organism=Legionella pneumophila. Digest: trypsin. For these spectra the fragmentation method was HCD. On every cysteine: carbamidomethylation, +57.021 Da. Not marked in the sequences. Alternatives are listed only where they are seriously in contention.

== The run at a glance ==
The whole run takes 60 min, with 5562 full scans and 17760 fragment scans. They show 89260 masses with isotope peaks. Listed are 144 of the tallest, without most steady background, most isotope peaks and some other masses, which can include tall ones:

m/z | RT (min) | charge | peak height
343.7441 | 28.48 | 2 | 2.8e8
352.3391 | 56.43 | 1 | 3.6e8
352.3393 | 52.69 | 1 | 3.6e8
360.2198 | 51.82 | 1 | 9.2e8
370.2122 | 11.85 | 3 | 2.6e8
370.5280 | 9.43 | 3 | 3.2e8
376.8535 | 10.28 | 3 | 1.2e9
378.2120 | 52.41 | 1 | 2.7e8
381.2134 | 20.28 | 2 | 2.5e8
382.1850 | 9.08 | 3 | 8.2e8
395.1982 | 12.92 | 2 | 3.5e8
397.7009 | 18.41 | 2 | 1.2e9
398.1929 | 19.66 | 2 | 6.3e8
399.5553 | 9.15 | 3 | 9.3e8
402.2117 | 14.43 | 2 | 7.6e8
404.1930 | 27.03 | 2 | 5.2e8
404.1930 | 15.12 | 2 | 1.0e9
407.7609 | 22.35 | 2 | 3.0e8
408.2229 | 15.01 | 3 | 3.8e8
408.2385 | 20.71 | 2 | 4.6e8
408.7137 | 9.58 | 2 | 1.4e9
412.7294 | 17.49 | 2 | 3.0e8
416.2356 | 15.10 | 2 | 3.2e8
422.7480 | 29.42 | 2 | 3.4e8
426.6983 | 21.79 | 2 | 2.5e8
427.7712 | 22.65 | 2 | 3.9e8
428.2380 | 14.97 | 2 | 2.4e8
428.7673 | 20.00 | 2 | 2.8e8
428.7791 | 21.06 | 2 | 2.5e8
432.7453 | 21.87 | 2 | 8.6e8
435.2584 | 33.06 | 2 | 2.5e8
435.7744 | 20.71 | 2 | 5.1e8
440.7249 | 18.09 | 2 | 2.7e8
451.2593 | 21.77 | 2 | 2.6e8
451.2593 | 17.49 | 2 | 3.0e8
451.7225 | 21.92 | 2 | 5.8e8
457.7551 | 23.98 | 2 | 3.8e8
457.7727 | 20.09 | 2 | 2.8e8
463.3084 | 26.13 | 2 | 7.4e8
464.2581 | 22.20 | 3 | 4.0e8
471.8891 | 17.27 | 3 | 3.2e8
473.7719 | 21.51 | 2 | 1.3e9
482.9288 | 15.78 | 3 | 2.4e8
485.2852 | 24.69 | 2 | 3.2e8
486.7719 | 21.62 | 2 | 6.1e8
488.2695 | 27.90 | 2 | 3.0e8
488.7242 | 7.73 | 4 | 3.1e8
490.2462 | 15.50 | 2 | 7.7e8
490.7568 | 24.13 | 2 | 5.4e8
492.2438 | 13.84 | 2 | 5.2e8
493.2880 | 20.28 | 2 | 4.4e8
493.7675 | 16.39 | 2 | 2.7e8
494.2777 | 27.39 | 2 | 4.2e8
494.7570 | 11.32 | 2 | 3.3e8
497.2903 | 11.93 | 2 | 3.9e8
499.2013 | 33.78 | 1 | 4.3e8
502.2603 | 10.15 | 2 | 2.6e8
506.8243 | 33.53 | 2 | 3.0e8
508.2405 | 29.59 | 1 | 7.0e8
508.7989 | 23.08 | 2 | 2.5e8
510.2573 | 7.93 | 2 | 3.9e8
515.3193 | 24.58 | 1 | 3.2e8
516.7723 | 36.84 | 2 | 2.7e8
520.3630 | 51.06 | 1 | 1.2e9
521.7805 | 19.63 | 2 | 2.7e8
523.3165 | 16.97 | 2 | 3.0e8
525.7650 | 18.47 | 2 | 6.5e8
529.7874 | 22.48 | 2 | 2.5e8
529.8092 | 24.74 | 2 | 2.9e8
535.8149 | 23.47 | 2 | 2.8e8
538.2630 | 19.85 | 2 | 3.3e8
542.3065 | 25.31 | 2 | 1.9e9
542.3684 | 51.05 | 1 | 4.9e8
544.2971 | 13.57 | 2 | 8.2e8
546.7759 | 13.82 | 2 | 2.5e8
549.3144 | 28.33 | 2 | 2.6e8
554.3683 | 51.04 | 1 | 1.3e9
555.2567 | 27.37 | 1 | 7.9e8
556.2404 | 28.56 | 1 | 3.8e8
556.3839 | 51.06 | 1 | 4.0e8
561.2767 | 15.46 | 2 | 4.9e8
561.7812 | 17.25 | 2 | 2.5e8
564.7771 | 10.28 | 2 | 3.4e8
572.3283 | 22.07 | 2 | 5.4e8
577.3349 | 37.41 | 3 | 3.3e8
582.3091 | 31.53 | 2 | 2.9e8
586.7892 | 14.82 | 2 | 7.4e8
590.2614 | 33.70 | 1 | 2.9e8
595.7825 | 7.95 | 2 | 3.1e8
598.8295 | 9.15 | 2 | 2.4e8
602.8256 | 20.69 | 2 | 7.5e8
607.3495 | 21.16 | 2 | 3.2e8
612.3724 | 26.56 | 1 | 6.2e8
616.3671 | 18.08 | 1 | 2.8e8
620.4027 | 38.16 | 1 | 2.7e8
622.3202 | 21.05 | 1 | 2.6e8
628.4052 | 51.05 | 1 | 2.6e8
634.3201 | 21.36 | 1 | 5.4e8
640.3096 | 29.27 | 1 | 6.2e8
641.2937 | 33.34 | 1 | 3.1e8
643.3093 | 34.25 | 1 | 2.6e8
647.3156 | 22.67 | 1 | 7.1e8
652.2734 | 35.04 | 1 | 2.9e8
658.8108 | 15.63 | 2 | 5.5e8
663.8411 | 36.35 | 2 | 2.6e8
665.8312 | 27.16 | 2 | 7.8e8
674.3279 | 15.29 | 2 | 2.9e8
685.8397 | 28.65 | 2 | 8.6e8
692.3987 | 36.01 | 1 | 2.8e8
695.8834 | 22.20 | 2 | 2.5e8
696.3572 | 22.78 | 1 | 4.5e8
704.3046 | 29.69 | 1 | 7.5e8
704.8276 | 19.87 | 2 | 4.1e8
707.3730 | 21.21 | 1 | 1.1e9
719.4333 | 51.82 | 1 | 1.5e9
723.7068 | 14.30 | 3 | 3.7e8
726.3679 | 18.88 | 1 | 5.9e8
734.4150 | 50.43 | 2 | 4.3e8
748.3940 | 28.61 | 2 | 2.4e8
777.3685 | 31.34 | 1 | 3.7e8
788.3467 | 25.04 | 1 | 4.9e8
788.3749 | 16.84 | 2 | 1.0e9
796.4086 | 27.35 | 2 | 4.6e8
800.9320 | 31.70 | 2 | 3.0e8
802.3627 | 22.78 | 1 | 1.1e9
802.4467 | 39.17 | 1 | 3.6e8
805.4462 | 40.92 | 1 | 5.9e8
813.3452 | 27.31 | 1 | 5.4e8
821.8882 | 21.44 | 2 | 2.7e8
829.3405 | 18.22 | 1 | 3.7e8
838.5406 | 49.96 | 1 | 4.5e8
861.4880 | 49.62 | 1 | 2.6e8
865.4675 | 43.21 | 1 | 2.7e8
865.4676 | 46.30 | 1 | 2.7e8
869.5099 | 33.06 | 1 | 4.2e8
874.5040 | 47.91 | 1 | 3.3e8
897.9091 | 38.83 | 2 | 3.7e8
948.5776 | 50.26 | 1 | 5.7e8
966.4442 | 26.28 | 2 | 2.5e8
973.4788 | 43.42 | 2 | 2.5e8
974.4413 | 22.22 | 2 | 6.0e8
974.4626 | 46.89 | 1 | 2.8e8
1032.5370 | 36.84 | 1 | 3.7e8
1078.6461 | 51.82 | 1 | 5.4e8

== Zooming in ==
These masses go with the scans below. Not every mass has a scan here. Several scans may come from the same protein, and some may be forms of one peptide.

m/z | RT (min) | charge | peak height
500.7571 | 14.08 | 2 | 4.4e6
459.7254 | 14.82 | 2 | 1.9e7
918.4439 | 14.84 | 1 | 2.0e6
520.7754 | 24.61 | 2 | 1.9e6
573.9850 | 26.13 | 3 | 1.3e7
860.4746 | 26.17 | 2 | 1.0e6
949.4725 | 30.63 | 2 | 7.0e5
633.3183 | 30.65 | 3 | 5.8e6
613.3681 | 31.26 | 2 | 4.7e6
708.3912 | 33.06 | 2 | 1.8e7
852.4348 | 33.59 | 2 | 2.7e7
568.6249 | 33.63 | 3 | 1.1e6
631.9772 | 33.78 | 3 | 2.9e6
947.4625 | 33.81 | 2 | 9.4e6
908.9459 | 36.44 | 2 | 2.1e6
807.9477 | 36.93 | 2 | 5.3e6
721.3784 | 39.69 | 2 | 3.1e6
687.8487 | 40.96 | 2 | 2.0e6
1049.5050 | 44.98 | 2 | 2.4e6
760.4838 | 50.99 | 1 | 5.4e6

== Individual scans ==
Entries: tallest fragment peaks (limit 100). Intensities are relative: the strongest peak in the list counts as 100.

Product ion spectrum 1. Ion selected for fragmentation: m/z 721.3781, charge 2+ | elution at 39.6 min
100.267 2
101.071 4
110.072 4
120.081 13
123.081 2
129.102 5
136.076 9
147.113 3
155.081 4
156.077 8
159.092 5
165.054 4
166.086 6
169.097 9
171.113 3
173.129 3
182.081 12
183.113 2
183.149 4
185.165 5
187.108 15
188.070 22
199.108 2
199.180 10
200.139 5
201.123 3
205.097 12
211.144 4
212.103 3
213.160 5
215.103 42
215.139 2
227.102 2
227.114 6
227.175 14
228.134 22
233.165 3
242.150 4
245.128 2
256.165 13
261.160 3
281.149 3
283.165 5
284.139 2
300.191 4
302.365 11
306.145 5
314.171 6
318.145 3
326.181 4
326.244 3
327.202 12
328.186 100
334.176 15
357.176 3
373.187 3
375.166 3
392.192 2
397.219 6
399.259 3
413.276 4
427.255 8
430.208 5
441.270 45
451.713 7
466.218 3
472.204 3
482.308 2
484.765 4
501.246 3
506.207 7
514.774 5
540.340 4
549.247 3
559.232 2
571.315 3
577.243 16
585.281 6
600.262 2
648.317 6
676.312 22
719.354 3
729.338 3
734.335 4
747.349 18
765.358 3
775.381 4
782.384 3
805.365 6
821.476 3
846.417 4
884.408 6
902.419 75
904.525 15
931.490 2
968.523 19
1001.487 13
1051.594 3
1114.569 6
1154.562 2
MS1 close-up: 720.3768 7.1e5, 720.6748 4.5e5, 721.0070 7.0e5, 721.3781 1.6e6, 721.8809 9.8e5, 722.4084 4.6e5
Candidate: unknown

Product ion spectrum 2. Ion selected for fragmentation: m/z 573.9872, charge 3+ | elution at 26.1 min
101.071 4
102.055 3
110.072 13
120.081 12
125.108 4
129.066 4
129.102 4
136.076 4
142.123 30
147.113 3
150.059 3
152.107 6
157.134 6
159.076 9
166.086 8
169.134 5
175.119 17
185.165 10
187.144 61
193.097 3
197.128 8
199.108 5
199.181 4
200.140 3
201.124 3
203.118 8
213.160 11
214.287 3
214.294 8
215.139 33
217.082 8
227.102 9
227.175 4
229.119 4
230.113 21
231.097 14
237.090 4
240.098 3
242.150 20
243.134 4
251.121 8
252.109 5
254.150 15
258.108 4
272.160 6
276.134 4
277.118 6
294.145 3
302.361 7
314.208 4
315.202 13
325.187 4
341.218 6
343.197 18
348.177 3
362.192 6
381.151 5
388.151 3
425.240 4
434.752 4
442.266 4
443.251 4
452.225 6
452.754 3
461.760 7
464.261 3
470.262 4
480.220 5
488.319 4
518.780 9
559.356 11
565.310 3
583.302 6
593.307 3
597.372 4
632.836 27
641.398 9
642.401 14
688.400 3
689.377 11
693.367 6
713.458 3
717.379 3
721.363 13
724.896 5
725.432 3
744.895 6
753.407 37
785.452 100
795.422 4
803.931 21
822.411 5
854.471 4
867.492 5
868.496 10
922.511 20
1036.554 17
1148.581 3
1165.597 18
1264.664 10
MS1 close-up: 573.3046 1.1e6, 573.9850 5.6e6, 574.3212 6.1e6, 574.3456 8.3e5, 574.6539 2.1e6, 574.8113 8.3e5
Candidate: ITGAIVENHPEASLLR - 99%
From: NADH-quinone oxidoreductase (JBJ86_04390, A0AAN5PEI8)
Explained peaks:
785.452 → y7+
187.144 → a2+
753.407 → y14++
215.139 → b2+
632.836 → y11++
803.931 → y15++
230.113 → internal-TGA
242.150 → internal-GAI
922.511 → y8+
1165.597 → y10+
343.197 → b4+
175.119 → y1+
1036.554 → y9+
254.150 → b3-H2O+
315.202 → a4+
110.072 → Imm-H
689.377 → y12++
213.160 → internal-IV
559.356 → y5+
1264.664 → y11+
185.165 → internal-IV-CO
159.076 → internal-TG
227.102 → internal-PE
518.780 → y9++
197.128 → b2-H2O+
461.760 → y8++
341.218 → internal-GAIV
744.895 → y14-NH3++
272.160 → b3+
583.302 → y10++
480.220 → internal-VENH
381.151 → internal-ENH
724.896 → y13++
252.109 → internal-NH
199.108 → internal-PE-CO
488.319 → y4+
199.181 → internal-LL-CO
227.175 → internal-LL
101.071 → internal-GA-CO
325.187 → b4-H2O+
129.066 → internal-GA
795.422 → y15-NH3++
314.208 → internal-SLL
229.119 → internal-VE
102.055 → Imm-E
201.124 → internal-SL
688.400 → y6+
452.754 → y8-H2O++

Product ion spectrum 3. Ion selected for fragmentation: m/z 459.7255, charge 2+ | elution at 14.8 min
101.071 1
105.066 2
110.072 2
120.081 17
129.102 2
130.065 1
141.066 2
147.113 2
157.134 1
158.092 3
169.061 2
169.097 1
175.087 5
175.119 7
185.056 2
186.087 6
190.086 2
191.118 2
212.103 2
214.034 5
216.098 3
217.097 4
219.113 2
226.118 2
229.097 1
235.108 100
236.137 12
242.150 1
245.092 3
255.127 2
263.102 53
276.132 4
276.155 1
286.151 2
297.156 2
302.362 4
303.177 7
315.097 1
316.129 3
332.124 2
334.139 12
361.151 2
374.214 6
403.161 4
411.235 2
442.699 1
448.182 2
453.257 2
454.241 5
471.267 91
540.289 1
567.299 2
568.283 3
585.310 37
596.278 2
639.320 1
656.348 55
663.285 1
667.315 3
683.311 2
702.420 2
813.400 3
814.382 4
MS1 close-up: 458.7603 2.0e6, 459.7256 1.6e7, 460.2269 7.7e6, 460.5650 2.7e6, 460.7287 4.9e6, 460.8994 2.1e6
Candidate: DFANPAGAR - 99%
From: NADH-quinone oxidoreductase (JBJ86_04390, A0AAN5PEI8)
Explained peaks:
235.108 → a2+
471.267 → y5+
656.348 → y7+
263.102 → b2+
585.310 → y6+
120.081 → Imm-F
334.139 → b3+
236.137 → y5++
175.119 → y1+
303.177 → y3+
374.214 → y4+
186.087 → internal-AN
454.241 → y5-NH3+
568.283 → y6-NH3+
316.129 → b3-H2O+
158.092 → y1-NH3+
245.092 → b2-H2O+
191.118 → internal-FA-CO
226.118 → internal-PAG
448.182 → b4+
286.151 → y3-NH3+
297.156 → internal-PAGA
219.113 → internal-FA
212.103 → internal-NP
169.097 → internal-PA
639.320 → y7-NH3+

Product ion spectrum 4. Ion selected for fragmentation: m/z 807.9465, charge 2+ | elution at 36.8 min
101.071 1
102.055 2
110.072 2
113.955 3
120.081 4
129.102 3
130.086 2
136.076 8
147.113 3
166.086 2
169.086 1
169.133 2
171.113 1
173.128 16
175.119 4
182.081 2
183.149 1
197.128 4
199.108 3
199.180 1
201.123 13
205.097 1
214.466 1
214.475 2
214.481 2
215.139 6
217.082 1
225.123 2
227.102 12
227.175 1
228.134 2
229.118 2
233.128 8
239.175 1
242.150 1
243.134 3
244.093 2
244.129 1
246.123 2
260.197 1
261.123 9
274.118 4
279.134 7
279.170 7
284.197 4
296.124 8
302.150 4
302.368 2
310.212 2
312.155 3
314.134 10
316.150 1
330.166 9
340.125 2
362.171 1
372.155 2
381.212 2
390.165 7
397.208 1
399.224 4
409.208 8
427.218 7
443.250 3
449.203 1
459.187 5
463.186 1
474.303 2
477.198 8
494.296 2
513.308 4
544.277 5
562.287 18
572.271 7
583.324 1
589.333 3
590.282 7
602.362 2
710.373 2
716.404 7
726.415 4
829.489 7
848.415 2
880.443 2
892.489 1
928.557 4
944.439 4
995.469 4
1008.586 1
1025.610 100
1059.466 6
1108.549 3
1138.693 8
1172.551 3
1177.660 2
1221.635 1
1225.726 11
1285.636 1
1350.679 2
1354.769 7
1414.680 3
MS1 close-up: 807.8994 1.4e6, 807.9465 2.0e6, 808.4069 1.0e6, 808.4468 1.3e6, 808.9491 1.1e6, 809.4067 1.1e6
Candidate: YPESLPVINQSLVR - 99%
From: NADH-quinone oxidoreductase (JBJ86_04390, A0AAN5PEI8)
Explained peaks:
1025.610 → y9+
562.287 → a5+
173.128 → internal-SL-CO
201.123 → internal-SL
227.102 → internal-PE
1225.726 → y11+
314.134 → internal-PES
330.166 → internal-ESL
261.123 → b2+
296.124 → internal-PES-H2O
136.076 → Imm-Y
477.198 → b4+
233.128 → a2+
1138.693 → y10+
572.271 → b5-H2O+
829.489 → y7+
716.404 → y6+
1354.769 → y12+
590.282 → b5+
427.218 → internal-PESL
390.165 → b3+
459.187 → b4-H2O+
197.128 → internal-PV
513.308 → y9++
175.119 → y1+
726.415 → y13++
928.557 → y8+
199.108 → internal-PE-CO
312.155 → internal-ESL-H2O
169.133 → internal-PV-CO
102.055 → Imm-E
372.155 → b3-H2O+
310.212 → internal-LPV
602.362 → y5+
228.134 → internal-IN
474.303 → y4+
449.203 → a4+
101.071 → Imm-Q
362.171 → a3+
217.082 → internal-ES
1008.586 → y9-NH3+

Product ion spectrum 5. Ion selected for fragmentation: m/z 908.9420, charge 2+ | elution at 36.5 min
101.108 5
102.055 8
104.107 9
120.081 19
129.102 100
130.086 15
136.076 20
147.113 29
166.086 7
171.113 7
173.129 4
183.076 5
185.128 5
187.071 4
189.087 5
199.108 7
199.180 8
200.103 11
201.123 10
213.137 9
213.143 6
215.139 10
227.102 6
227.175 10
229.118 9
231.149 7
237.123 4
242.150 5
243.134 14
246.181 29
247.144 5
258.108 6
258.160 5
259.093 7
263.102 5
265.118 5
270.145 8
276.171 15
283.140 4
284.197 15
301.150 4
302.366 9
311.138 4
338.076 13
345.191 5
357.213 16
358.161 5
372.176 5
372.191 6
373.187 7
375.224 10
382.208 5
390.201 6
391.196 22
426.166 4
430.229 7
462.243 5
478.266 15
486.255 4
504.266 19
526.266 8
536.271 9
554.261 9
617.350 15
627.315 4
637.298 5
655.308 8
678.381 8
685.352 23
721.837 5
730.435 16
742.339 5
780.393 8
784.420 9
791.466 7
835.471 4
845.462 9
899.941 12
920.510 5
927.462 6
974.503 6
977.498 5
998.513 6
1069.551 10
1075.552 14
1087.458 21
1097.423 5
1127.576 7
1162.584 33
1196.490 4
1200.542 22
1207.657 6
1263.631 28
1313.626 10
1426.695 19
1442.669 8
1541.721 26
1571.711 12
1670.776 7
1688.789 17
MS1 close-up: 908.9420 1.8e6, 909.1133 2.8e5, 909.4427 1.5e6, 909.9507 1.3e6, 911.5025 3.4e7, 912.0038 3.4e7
Candidate: KFDYTSTEDILEEVK - 90%
From: NADH-quinone oxidoreductase (JBJ86_04390, A0AAN5PEI8)
Explained peaks:
129.102 → y1-H2O+
1162.584 → y10+
147.113 → y1+
246.181 → y2+
1263.631 → y11+
1541.721 → y13+
391.196 → b3+
1200.542 → b10+
1087.458 → b9+
136.076 → Imm-Y
120.081 → Imm-F
504.266 → y4+
1426.695 → y12+
1688.789 → y14+
730.435 → y6+
357.213 → y3-H2O+
276.171 → b2+
617.350 → y5+
130.086 → y1-NH3+
243.134 → internal-LE
1075.552 → y9+
899.941 → parent-H2O++
1571.711 → b13+
375.224 → y3+
1313.626 → b11+
227.175 → internal-IL
201.123 → internal-DI-CO
215.139 → internal-LE-CO
554.261 → b4+
845.462 → y7+
229.118 → internal-DI
1442.669 → b12+
526.266 → a4+
199.180 → internal-IL-CO
655.308 → b5+
102.055 → Imm-E
1670.776 → b14+
373.187 → b3-H2O+
259.093 → internal-EE
974.503 → y8+
265.118 → internal-YT
637.298 → b5-H2O+
258.160 → b2-H2O+
189.087 → internal-TS
101.108 → a1+
358.161 → internal-EDI
372.176 → internal-LEE
742.339 → b6+
263.102 → internal-FD
721.837 → b12++
237.123 → internal-YT-CO
627.315 → a5+
426.166 → internal-FDY
486.255 → y4-H2O+

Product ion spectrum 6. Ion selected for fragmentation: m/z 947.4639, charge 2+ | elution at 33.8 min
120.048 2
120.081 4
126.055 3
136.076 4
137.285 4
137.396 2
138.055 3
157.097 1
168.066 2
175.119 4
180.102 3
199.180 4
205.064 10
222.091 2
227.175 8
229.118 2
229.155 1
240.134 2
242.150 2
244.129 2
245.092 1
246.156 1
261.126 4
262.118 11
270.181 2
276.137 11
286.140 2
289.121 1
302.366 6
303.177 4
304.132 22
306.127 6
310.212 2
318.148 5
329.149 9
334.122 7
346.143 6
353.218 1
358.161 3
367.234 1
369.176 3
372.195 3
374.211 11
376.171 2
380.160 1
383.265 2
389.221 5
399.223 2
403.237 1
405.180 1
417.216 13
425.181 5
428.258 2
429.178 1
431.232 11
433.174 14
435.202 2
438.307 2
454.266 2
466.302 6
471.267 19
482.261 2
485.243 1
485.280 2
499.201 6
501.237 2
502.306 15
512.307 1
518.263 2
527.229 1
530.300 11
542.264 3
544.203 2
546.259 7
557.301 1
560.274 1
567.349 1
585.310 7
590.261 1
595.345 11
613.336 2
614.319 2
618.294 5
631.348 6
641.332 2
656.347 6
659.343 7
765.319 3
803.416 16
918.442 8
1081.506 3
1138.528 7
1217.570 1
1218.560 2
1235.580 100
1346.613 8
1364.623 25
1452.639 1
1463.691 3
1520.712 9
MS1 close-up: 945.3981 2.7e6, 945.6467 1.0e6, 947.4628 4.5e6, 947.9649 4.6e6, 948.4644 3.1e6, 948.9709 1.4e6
Compared with scan 3, this peptide measures about 975.48 Da heavier. The peaks in common include scan 3's y1+, y3+, y5+, y6+ and y7+.
Candidate: LLM(+15.99)GVEPGYDFANPAGAR - 99%
From: NADH-quinone oxidoreductase (JBJ86_04390, A0AAN5PEI8)
Explained peaks:
1235.580 → y12+
1364.623 → y13+
304.132 → internal-M(+15.99)GV
471.267 → y5+
803.416 → y8+
502.306 → a5+
433.174 → internal-M(+15.99)GVE
417.216 → internal-LM(+15.99)GV
431.232 → b4+
374.211 → b3+
530.300 → b5+
595.345 → b6-CH4SO+
205.064 → internal-M(+15.99)G
1520.712 → b14+
227.175 → b2+
918.442 → y9+
1346.613 → y13-H2O+
659.343 → b6+
1138.528 → y11+
585.310 → y6+
466.302 → b5-CH4SO+
631.348 → a6+
656.347 → y7+
318.148 → internal-LM(+15.99)G
618.294 → y12++
199.180 → a2+
261.126 → internal-LM(+15.99)
175.119 → y1+
303.177 → y3+
120.081 → Imm-F
136.076 → Imm-Y
1081.506 → y10+
1463.691 → y14+
641.332 → b6-H2O+
1218.560 → y12-NH3+
286.140 → internal-GVE
310.212 → b3-CH4SO+
229.118 → internal-VE
246.156 → y2+
403.237 → a4+
157.097 → internal-GV
367.234 → b4-CH4SO+
1217.570 → y12-H2O+

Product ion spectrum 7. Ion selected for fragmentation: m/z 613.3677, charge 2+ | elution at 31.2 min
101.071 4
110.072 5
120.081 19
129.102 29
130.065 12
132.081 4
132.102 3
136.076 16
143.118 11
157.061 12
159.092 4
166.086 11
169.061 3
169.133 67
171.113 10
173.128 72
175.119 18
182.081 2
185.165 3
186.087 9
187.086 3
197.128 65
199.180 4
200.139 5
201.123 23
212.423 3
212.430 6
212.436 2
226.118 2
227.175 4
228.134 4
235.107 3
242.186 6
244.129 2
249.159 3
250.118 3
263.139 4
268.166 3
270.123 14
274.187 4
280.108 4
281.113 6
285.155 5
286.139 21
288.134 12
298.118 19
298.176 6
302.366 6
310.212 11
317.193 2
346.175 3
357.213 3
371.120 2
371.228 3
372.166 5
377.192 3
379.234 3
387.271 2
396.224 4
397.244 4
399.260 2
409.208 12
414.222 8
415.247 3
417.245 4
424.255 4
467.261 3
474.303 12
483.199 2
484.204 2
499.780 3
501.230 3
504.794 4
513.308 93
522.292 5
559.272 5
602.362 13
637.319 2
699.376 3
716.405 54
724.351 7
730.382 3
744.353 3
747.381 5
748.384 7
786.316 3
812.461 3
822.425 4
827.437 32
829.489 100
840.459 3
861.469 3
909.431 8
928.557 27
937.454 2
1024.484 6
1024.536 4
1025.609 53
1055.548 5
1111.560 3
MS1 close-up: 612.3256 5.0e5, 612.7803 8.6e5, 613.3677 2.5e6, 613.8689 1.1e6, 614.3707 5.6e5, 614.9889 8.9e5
Compared with scan 4, this peptide measures about 389.16 Da lighter. Shared peaks include that scan's y1+, y4+, y5+, y6+, y7+, y8+, y9+ and y9++. Shifted by that mass: that scan's b5+ to 201.123 (b2+ here).
Candidate: SLPVINQSLVR - 99%
From: NADH-quinone oxidoreductase (JBJ86_04390, A0AAN5PEI8)
Explained peaks:
829.489 → y7+
513.308 → y9++
173.128 → a2+
169.133 → internal-PV-CO
197.128 → internal-PV
716.405 → y6+
1025.609 → y9+
928.557 → y8+
201.123 → b2+
175.119 → y1+
602.362 → y5+
474.303 → y4+
310.212 → internal-LPV
298.176 → b3+
200.139 → internal-IN-CO
274.187 → y2+
424.255 → internal-PVIN
504.794 → y9-NH3++
101.071 → Imm-Q
228.134 → internal-IN
397.244 → b4+
699.376 → y6-NH3+
812.461 → y7-NH3+
415.247 → y7++
379.234 → b4-H2O+
387.271 → y3+

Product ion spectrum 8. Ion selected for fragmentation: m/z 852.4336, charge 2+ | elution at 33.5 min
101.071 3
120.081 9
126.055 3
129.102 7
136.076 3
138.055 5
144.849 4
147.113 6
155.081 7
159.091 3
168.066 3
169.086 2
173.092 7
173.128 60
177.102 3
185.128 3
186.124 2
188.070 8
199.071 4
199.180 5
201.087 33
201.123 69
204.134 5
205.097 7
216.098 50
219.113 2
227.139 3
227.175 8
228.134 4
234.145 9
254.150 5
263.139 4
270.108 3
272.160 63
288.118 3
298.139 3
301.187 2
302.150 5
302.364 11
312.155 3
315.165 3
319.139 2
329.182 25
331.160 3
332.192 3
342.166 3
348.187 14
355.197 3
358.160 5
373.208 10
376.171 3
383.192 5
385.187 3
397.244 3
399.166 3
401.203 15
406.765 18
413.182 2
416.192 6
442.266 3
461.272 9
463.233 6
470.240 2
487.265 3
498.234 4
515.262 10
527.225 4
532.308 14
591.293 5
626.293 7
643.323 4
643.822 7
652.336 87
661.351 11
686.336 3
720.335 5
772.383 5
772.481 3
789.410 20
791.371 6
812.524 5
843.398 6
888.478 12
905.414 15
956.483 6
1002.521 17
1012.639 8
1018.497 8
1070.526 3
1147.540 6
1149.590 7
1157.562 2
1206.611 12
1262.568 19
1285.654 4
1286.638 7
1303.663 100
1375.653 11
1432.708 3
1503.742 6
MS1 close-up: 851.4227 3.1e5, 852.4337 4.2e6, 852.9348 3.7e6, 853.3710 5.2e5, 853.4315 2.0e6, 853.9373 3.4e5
Candidate: SIAEPGFNVQEALNSK - 99%
From: NADH-quinone oxidoreductase (JBJ86_04390, A0AAN5PEI8)
Explained peaks:
1303.663 → y12+
652.336 → y12++
201.123 → b2+
272.160 → b3+
173.128 → a2+
201.087 → internal-AE
789.410 → y7+
1002.521 → y9+
401.203 → b4+
532.308 → y5+
348.187 → y3+
888.478 → y8+
1206.611 → y11+
661.351 → y6+
373.208 → a4+
515.262 → internal-PGFNV
461.272 → y4+
234.145 → y2+
120.081 → Imm-F
129.102 → y1-H2O+
173.092 → internal-AE-CO
155.081 → internal-PG
1286.638 → y12-NH3+
1149.590 → y10+
643.822 → y12-NH3++
205.097 → internal-GF
416.192 → internal-PGFN
1503.742 → y14+
147.113 → y1+
302.150 → internal-PGF
772.383 → y7-NH3+
383.192 → b4-H2O+
254.150 → b3-H2O+
228.134 → internal-VQ
643.323 → internal-PGFNVQ
1285.654 → y12-H2O+
177.102 → internal-GF-CO
298.139 → internal-AEP
185.128 → internal-IA
1432.708 → y13+
331.160 → y3-NH3+
315.165 → internal-LNS
101.071 → Imm-Q
319.139 → internal-GFN

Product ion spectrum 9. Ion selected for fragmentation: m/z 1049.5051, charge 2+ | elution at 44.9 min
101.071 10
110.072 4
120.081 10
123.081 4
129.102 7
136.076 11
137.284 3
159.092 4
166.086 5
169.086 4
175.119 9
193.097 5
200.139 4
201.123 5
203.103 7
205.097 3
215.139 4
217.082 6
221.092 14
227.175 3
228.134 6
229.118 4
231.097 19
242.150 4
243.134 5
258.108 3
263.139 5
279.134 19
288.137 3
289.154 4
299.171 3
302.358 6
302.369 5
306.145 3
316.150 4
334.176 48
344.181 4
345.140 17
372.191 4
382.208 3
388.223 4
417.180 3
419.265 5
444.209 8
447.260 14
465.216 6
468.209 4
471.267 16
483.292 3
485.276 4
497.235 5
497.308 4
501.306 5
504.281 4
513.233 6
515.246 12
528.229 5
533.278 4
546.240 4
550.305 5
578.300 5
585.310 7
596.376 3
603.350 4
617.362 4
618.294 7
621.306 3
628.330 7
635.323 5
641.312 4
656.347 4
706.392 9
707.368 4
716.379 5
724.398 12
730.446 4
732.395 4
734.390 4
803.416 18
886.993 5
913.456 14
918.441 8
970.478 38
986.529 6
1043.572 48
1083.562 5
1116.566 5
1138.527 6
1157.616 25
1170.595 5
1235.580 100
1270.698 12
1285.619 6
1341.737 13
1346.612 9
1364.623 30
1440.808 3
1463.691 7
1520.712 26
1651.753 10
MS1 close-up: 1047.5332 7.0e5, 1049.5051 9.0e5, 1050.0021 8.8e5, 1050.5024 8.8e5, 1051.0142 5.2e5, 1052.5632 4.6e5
Relative to scan 3, the neutral mass is about 1179.56 Da heavier. The peaks in common include scan 3's y1+, y5+, y6+ and y7+.
Candidate: GYLLMGVEPGYDFANPAGAR - 99%
From: NADH-quinone oxidoreductase (JBJ86_04390, A0AAN5PEI8)
Explained peaks:
1235.580 → y12+
334.176 → b3+
1364.623 → y13+
1520.712 → y15+
803.416 → y8+
471.267 → y5+
221.092 → b2+
447.260 → b4+
136.076 → Imm-Y
120.081 → Imm-F
1651.753 → y16+
706.392 → a7+
175.119 → y1+
1346.612 → y13-H2O+
918.441 → y9+
1463.691 → y14+
618.294 → y12++
585.310 → y6+
1138.527 → y11+
716.379 → b7-H2O+
635.323 → b6+
550.305 → a5+
201.123 → internal-VE-CO
193.097 → a2+
419.265 → a4+
578.300 → b5+
229.118 → internal-VE
734.390 → b7+
656.347 → y7+
227.175 → internal-LL
417.180 → internal-MGVE
288.137 → internal-MGV

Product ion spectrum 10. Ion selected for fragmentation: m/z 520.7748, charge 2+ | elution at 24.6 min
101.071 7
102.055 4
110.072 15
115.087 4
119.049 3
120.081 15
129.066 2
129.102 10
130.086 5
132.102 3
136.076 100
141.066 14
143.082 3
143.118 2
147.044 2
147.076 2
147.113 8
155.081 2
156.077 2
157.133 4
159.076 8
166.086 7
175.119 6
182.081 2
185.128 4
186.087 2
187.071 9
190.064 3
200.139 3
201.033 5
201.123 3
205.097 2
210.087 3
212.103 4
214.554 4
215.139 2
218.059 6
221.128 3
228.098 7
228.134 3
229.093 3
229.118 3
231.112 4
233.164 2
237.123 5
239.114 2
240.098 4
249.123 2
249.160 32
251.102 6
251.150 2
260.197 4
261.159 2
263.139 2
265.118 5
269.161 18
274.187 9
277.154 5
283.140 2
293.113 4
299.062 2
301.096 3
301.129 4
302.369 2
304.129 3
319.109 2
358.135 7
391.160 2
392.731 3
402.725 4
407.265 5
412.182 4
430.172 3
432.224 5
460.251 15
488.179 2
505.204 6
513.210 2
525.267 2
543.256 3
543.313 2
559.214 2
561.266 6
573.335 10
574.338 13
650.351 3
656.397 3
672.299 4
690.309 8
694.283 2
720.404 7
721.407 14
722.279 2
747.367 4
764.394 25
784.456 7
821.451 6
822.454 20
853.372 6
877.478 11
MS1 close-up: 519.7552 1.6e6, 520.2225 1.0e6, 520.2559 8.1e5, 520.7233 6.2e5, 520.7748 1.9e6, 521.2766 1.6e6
Candidate: YLNNEFIK - 90%
From: GTPase Der (der, Q5ZV99)
Explained peaks:
136.076 → Imm-Y
249.160 → a2+
764.394 → y6+
120.081 → Imm-F
877.478 → y7+
129.102 → y1-H2O+
147.113 → y1+
358.135 → internal-NNE
505.204 → internal-NNEF
130.086 → y1-NH3+
277.154 → b2+
407.265 → y3+
102.055 → Imm-E
747.367 → y6-NH3+
260.197 → y2+
650.351 → y5+
391.160 → internal-NEF

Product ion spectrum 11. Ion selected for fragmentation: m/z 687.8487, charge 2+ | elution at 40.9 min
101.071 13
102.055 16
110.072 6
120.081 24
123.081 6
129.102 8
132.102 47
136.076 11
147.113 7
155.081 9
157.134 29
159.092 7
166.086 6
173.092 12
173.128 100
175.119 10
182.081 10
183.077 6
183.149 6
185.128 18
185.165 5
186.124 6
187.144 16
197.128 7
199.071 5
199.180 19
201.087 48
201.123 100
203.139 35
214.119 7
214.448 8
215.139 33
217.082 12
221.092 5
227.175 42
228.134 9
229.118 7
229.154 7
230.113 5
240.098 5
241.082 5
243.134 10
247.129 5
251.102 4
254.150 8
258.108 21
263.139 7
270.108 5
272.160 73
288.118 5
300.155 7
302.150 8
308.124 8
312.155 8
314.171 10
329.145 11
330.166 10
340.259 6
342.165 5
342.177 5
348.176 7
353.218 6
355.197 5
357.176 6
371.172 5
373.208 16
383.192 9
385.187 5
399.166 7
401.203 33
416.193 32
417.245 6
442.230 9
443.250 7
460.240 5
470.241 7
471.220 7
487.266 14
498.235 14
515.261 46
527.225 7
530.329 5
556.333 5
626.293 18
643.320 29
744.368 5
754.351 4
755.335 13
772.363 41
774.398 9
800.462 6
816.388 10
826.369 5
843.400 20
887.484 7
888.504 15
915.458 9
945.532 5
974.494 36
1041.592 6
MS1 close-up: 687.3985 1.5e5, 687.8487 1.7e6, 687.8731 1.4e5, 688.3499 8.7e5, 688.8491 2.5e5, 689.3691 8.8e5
Against scan 8, this peptide measures about 329.17 Da lighter. Recurring here: scan 8's b2+, b3+ and b4+. Moved by the same mass: that scan's y4+ to 132.102 (y1+ here), y5+ to 203.139 (y2+ here), y7+ to 460.240 (y4+ here), y12+ to 974.494 (y9+ here).
Candidate: SIAEPGFNVQEAL - 99%
From: NADH-quinone oxidoreductase (JBJ86_04390, A0AAN5PEI8)
Explained peaks:
201.123 → b2+
173.128 → a2+
272.160 → b3+
132.102 → y1+
515.261 → internal-PGFNV
974.494 → y9+
203.139 → y2+
401.203 → b4+
416.193 → internal-PGFN
643.320 → internal-PGFNVQ
120.081 → Imm-F
185.128 → y2-H2O+
102.055 → Imm-E
373.208 → a4+
101.071 → Imm-Q
329.145 → internal-QEA
314.171 → y3-H2O+
816.388 → b8+
442.230 → y4-H2O+
915.458 → b9+
383.192 → b4-H2O+
254.150 → b3-H2O+
302.150 → internal-PGF
471.220 → internal-NVQE
357.176 → internal-VQE
342.177 → internal-NVQ
460.240 → y4+

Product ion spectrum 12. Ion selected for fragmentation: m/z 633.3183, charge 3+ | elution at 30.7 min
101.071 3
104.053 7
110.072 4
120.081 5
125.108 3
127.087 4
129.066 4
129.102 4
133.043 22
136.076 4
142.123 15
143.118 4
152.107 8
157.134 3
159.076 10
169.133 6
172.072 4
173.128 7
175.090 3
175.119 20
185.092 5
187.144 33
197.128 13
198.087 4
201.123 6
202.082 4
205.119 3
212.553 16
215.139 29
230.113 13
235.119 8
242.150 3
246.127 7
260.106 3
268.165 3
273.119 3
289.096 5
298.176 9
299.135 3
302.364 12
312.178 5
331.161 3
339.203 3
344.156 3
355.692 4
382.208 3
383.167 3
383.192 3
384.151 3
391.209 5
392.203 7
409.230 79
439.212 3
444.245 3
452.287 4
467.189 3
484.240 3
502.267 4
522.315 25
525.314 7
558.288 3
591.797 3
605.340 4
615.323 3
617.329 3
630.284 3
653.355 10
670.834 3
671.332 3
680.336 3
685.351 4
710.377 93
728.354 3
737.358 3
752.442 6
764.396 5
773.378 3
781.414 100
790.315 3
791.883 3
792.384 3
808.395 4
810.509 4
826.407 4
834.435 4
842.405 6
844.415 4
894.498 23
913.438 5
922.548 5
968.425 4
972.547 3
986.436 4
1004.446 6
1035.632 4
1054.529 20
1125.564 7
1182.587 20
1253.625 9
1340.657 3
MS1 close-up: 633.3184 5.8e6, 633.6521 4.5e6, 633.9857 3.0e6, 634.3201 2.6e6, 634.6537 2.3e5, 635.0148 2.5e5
Candidate: LTTGANSAGACIAGMLPHR - 99%
From: NADH-quinone oxidoreductase (JBJ86_04390, A0AAN5PEI8)
Explained peaks:
781.414 → y7+
710.377 → y6+
409.230 → y3+
187.144 → a2+
215.139 → b2+
522.315 → y4+
894.498 → y8+
133.043 → Imm-C(cam)
1182.587 → y11+
175.119 → y1+
1054.529 → y9+
197.128 → b2-H2O+
230.113 → internal-TGA
653.355 → y5+
159.076 → internal-TG
1253.625 → y12+
298.176 → b3-H2O+
235.119 → internal-PH
392.203 → y3-NH3+
1125.564 → y10+
104.053 → Imm-M
1004.446 → b11+
842.405 → y17++
289.096 → internal-GAC
312.178 → y2+
391.209 → y7++
202.082 → internal-NS
826.407 → b10-H2O+
844.415 → b10+
110.072 → Imm-H
129.066 → internal-GA
355.692 → y6++
986.436 → b11-H2O+
792.384 → y16++ M+1
1340.657 → y13+
273.119 → internal-ANS
260.106 → internal-AGM
205.119 → y3++
773.378 → b9+
101.071 → internal-GA-CO
671.332 → y13++ M+1
444.245 → b5+
344.156 → internal-TGAN
242.150 → internal-IAG
670.834 → y13++
558.288 → b6+
791.883 → y16++
591.797 → y11++
331.161 → internal-TTGA

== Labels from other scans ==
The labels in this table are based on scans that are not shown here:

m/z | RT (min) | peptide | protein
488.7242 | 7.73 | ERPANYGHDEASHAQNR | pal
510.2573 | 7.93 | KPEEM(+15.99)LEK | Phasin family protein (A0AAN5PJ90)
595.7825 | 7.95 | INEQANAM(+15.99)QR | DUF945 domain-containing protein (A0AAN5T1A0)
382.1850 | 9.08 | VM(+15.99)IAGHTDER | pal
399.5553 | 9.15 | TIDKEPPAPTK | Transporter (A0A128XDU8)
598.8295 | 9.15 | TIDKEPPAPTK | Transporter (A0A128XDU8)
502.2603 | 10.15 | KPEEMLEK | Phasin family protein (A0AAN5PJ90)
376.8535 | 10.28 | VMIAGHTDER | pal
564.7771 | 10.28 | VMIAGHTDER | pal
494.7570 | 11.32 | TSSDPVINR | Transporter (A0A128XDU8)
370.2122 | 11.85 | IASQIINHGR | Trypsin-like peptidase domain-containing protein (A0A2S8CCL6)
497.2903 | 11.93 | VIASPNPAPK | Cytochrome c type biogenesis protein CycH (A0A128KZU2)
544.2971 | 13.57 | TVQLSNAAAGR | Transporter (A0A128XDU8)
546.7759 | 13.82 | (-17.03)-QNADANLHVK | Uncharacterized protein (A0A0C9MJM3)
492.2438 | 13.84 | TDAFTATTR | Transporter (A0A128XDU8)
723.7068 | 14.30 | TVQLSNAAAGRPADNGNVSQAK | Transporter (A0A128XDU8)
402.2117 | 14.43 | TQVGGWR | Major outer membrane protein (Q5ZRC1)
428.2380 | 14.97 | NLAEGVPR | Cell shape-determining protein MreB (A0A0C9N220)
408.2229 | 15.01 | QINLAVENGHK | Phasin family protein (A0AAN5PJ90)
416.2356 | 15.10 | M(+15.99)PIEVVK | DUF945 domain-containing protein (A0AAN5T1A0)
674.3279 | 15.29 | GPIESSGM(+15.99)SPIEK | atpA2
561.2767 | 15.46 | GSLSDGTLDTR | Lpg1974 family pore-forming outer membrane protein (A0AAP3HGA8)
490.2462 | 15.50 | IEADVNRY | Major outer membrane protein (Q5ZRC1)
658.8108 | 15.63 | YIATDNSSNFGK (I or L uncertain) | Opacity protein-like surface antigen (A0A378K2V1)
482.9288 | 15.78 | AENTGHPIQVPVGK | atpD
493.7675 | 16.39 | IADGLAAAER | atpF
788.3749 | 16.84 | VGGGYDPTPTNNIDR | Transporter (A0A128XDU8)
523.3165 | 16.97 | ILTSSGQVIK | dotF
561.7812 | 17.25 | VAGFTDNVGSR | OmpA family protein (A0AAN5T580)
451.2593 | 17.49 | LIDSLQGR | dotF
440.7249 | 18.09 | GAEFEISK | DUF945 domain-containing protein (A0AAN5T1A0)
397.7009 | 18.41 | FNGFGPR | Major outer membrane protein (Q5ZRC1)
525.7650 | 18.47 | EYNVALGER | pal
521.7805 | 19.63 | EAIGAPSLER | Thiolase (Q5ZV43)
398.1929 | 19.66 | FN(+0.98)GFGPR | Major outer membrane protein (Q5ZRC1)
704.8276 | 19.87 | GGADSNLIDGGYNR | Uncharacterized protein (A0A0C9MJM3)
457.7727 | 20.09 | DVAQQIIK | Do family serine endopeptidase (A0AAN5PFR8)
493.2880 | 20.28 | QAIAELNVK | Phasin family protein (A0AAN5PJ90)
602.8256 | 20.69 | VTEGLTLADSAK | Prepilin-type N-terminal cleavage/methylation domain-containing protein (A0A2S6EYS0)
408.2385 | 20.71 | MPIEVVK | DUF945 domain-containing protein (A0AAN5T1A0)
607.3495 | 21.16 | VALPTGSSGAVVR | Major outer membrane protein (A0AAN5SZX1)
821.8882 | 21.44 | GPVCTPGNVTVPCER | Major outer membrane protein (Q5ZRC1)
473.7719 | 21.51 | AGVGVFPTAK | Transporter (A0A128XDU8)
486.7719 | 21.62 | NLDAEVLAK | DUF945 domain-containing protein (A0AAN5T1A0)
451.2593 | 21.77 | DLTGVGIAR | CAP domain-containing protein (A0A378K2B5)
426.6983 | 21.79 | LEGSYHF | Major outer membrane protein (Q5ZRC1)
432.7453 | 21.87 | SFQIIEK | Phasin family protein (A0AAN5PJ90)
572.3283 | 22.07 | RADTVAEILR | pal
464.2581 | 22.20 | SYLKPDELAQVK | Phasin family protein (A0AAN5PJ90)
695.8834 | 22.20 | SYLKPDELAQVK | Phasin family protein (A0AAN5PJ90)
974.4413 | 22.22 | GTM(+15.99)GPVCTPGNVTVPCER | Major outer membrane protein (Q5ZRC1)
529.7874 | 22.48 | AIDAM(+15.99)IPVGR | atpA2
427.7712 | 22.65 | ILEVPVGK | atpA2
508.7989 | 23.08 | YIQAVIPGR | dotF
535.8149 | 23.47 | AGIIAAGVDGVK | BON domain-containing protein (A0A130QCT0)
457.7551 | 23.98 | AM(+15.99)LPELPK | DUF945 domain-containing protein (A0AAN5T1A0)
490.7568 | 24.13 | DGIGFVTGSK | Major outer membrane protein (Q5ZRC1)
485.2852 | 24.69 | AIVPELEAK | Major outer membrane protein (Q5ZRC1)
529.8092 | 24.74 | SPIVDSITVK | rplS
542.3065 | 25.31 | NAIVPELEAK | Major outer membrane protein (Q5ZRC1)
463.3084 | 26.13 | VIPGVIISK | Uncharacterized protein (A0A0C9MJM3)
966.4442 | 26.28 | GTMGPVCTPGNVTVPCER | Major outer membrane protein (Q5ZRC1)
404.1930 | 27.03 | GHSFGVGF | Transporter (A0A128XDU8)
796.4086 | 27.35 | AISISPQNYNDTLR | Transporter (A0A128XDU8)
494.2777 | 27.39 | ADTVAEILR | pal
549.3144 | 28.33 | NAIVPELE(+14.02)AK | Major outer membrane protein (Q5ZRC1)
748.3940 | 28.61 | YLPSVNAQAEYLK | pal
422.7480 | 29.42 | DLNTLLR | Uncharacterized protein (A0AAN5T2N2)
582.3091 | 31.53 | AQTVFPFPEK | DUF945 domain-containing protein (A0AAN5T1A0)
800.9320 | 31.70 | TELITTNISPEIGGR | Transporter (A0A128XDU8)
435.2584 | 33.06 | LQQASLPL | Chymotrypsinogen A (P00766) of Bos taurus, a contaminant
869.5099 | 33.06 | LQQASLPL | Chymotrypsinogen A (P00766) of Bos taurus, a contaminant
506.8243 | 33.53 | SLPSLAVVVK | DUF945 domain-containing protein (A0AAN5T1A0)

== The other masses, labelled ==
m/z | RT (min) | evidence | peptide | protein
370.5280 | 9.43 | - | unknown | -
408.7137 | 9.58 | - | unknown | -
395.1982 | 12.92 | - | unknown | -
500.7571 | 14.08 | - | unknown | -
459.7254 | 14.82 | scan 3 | DFANPAGAR | NADH-quinone oxidoreductase (A0AAN5PEI8)
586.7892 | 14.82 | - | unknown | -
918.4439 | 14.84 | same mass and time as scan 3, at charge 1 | DFANPAGAR | NADH-quinone oxidoreductase (A0AAN5PEI8)
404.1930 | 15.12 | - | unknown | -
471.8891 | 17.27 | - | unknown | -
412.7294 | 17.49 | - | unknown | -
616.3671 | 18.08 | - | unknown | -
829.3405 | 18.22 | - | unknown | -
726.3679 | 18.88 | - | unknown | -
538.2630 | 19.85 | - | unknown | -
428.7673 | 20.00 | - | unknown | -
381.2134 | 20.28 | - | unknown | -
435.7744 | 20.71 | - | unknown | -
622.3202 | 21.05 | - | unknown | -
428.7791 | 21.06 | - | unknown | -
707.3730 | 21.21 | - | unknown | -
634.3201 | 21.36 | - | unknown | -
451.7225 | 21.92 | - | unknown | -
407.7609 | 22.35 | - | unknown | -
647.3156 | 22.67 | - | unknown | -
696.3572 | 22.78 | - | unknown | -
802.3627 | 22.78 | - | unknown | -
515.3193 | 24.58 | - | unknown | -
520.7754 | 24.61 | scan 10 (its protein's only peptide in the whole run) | YLNNEFIK | der (rests on one peptide)
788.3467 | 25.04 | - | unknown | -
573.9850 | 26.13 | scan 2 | ITGAIVENHPEASLLR | NADH-quinone oxidoreductase (A0AAN5PEI8)
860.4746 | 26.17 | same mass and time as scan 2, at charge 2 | ITGAIVENHPEASLLR | NADH-quinone oxidoreductase (A0AAN5PEI8)
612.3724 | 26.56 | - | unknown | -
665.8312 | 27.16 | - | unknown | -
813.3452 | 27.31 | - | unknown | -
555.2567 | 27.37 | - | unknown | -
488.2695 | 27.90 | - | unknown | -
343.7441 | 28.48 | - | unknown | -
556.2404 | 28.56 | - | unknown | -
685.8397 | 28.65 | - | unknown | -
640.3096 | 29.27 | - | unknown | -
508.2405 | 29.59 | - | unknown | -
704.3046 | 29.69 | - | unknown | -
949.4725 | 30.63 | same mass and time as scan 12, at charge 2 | LTTGANSAGACIAGMLPHR | NADH-quinone oxidoreductase (A0AAN5PEI8)
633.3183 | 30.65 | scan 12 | LTTGANSAGACIAGMLPHR | NADH-quinone oxidoreductase (A0AAN5PEI8)
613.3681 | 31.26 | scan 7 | SLPVINQSLVR | NADH-quinone oxidoreductase (A0AAN5PEI8)
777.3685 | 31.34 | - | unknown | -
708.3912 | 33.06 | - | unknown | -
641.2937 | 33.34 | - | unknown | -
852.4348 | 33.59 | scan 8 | SIAEPGFNVQEALNSK | NADH-quinone oxidoreductase (A0AAN5PEI8)
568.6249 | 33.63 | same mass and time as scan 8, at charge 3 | SIAEPGFNVQEALNSK | NADH-quinone oxidoreductase (A0AAN5PEI8)
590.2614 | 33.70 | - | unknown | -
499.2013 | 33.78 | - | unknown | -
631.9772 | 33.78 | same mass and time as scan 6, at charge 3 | LLM(+15.99)GVEPGYDFANPAGAR | NADH-quinone oxidoreductase (A0AAN5PEI8)
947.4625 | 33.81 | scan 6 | LLM(+15.99)GVEPGYDFANPAGAR | NADH-quinone oxidoreductase (A0AAN5PEI8)
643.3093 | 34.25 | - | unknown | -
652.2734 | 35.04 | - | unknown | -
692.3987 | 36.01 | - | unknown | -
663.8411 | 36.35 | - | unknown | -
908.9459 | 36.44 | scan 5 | KFDYTSTEDILEEVK | NADH-quinone oxidoreductase (A0AAN5PEI8)
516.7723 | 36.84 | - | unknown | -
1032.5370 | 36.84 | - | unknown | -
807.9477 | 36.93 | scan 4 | YPESLPVINQSLVR | NADH-quinone oxidoreductase (A0AAN5PEI8)
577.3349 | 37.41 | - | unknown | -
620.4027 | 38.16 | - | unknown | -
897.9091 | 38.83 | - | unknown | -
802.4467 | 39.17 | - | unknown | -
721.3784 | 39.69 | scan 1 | unknown | -
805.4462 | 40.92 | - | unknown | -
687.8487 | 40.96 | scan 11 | SIAEPGFNVQEAL | NADH-quinone oxidoreductase (A0AAN5PEI8)
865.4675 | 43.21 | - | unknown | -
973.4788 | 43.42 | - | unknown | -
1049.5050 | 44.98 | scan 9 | GYLLMGVEPGYDFANPAGAR | NADH-quinone oxidoreductase (A0AAN5PEI8)
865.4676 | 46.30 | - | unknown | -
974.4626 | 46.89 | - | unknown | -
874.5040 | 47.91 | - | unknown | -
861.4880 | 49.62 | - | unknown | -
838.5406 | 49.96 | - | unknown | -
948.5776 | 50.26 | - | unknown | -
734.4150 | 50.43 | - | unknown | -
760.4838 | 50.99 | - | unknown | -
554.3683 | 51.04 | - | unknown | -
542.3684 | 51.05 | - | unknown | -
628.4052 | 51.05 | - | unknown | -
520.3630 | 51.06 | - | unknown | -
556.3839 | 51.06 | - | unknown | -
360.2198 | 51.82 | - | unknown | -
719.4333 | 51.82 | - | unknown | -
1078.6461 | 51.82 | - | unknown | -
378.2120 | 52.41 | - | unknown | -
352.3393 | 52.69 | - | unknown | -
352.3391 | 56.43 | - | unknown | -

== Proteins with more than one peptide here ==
- Scans 2, 3, 4, 5, 6, 7, 8, 9, 11 and 12: 10 peptides of NADH-quinone oxidoreductase (JBJ86_04390, A0AAN5PEI8). These scans cover residues 477-492, 509-527, 533-548, 551-570, 648-662 and 677-690 of its 783 residues.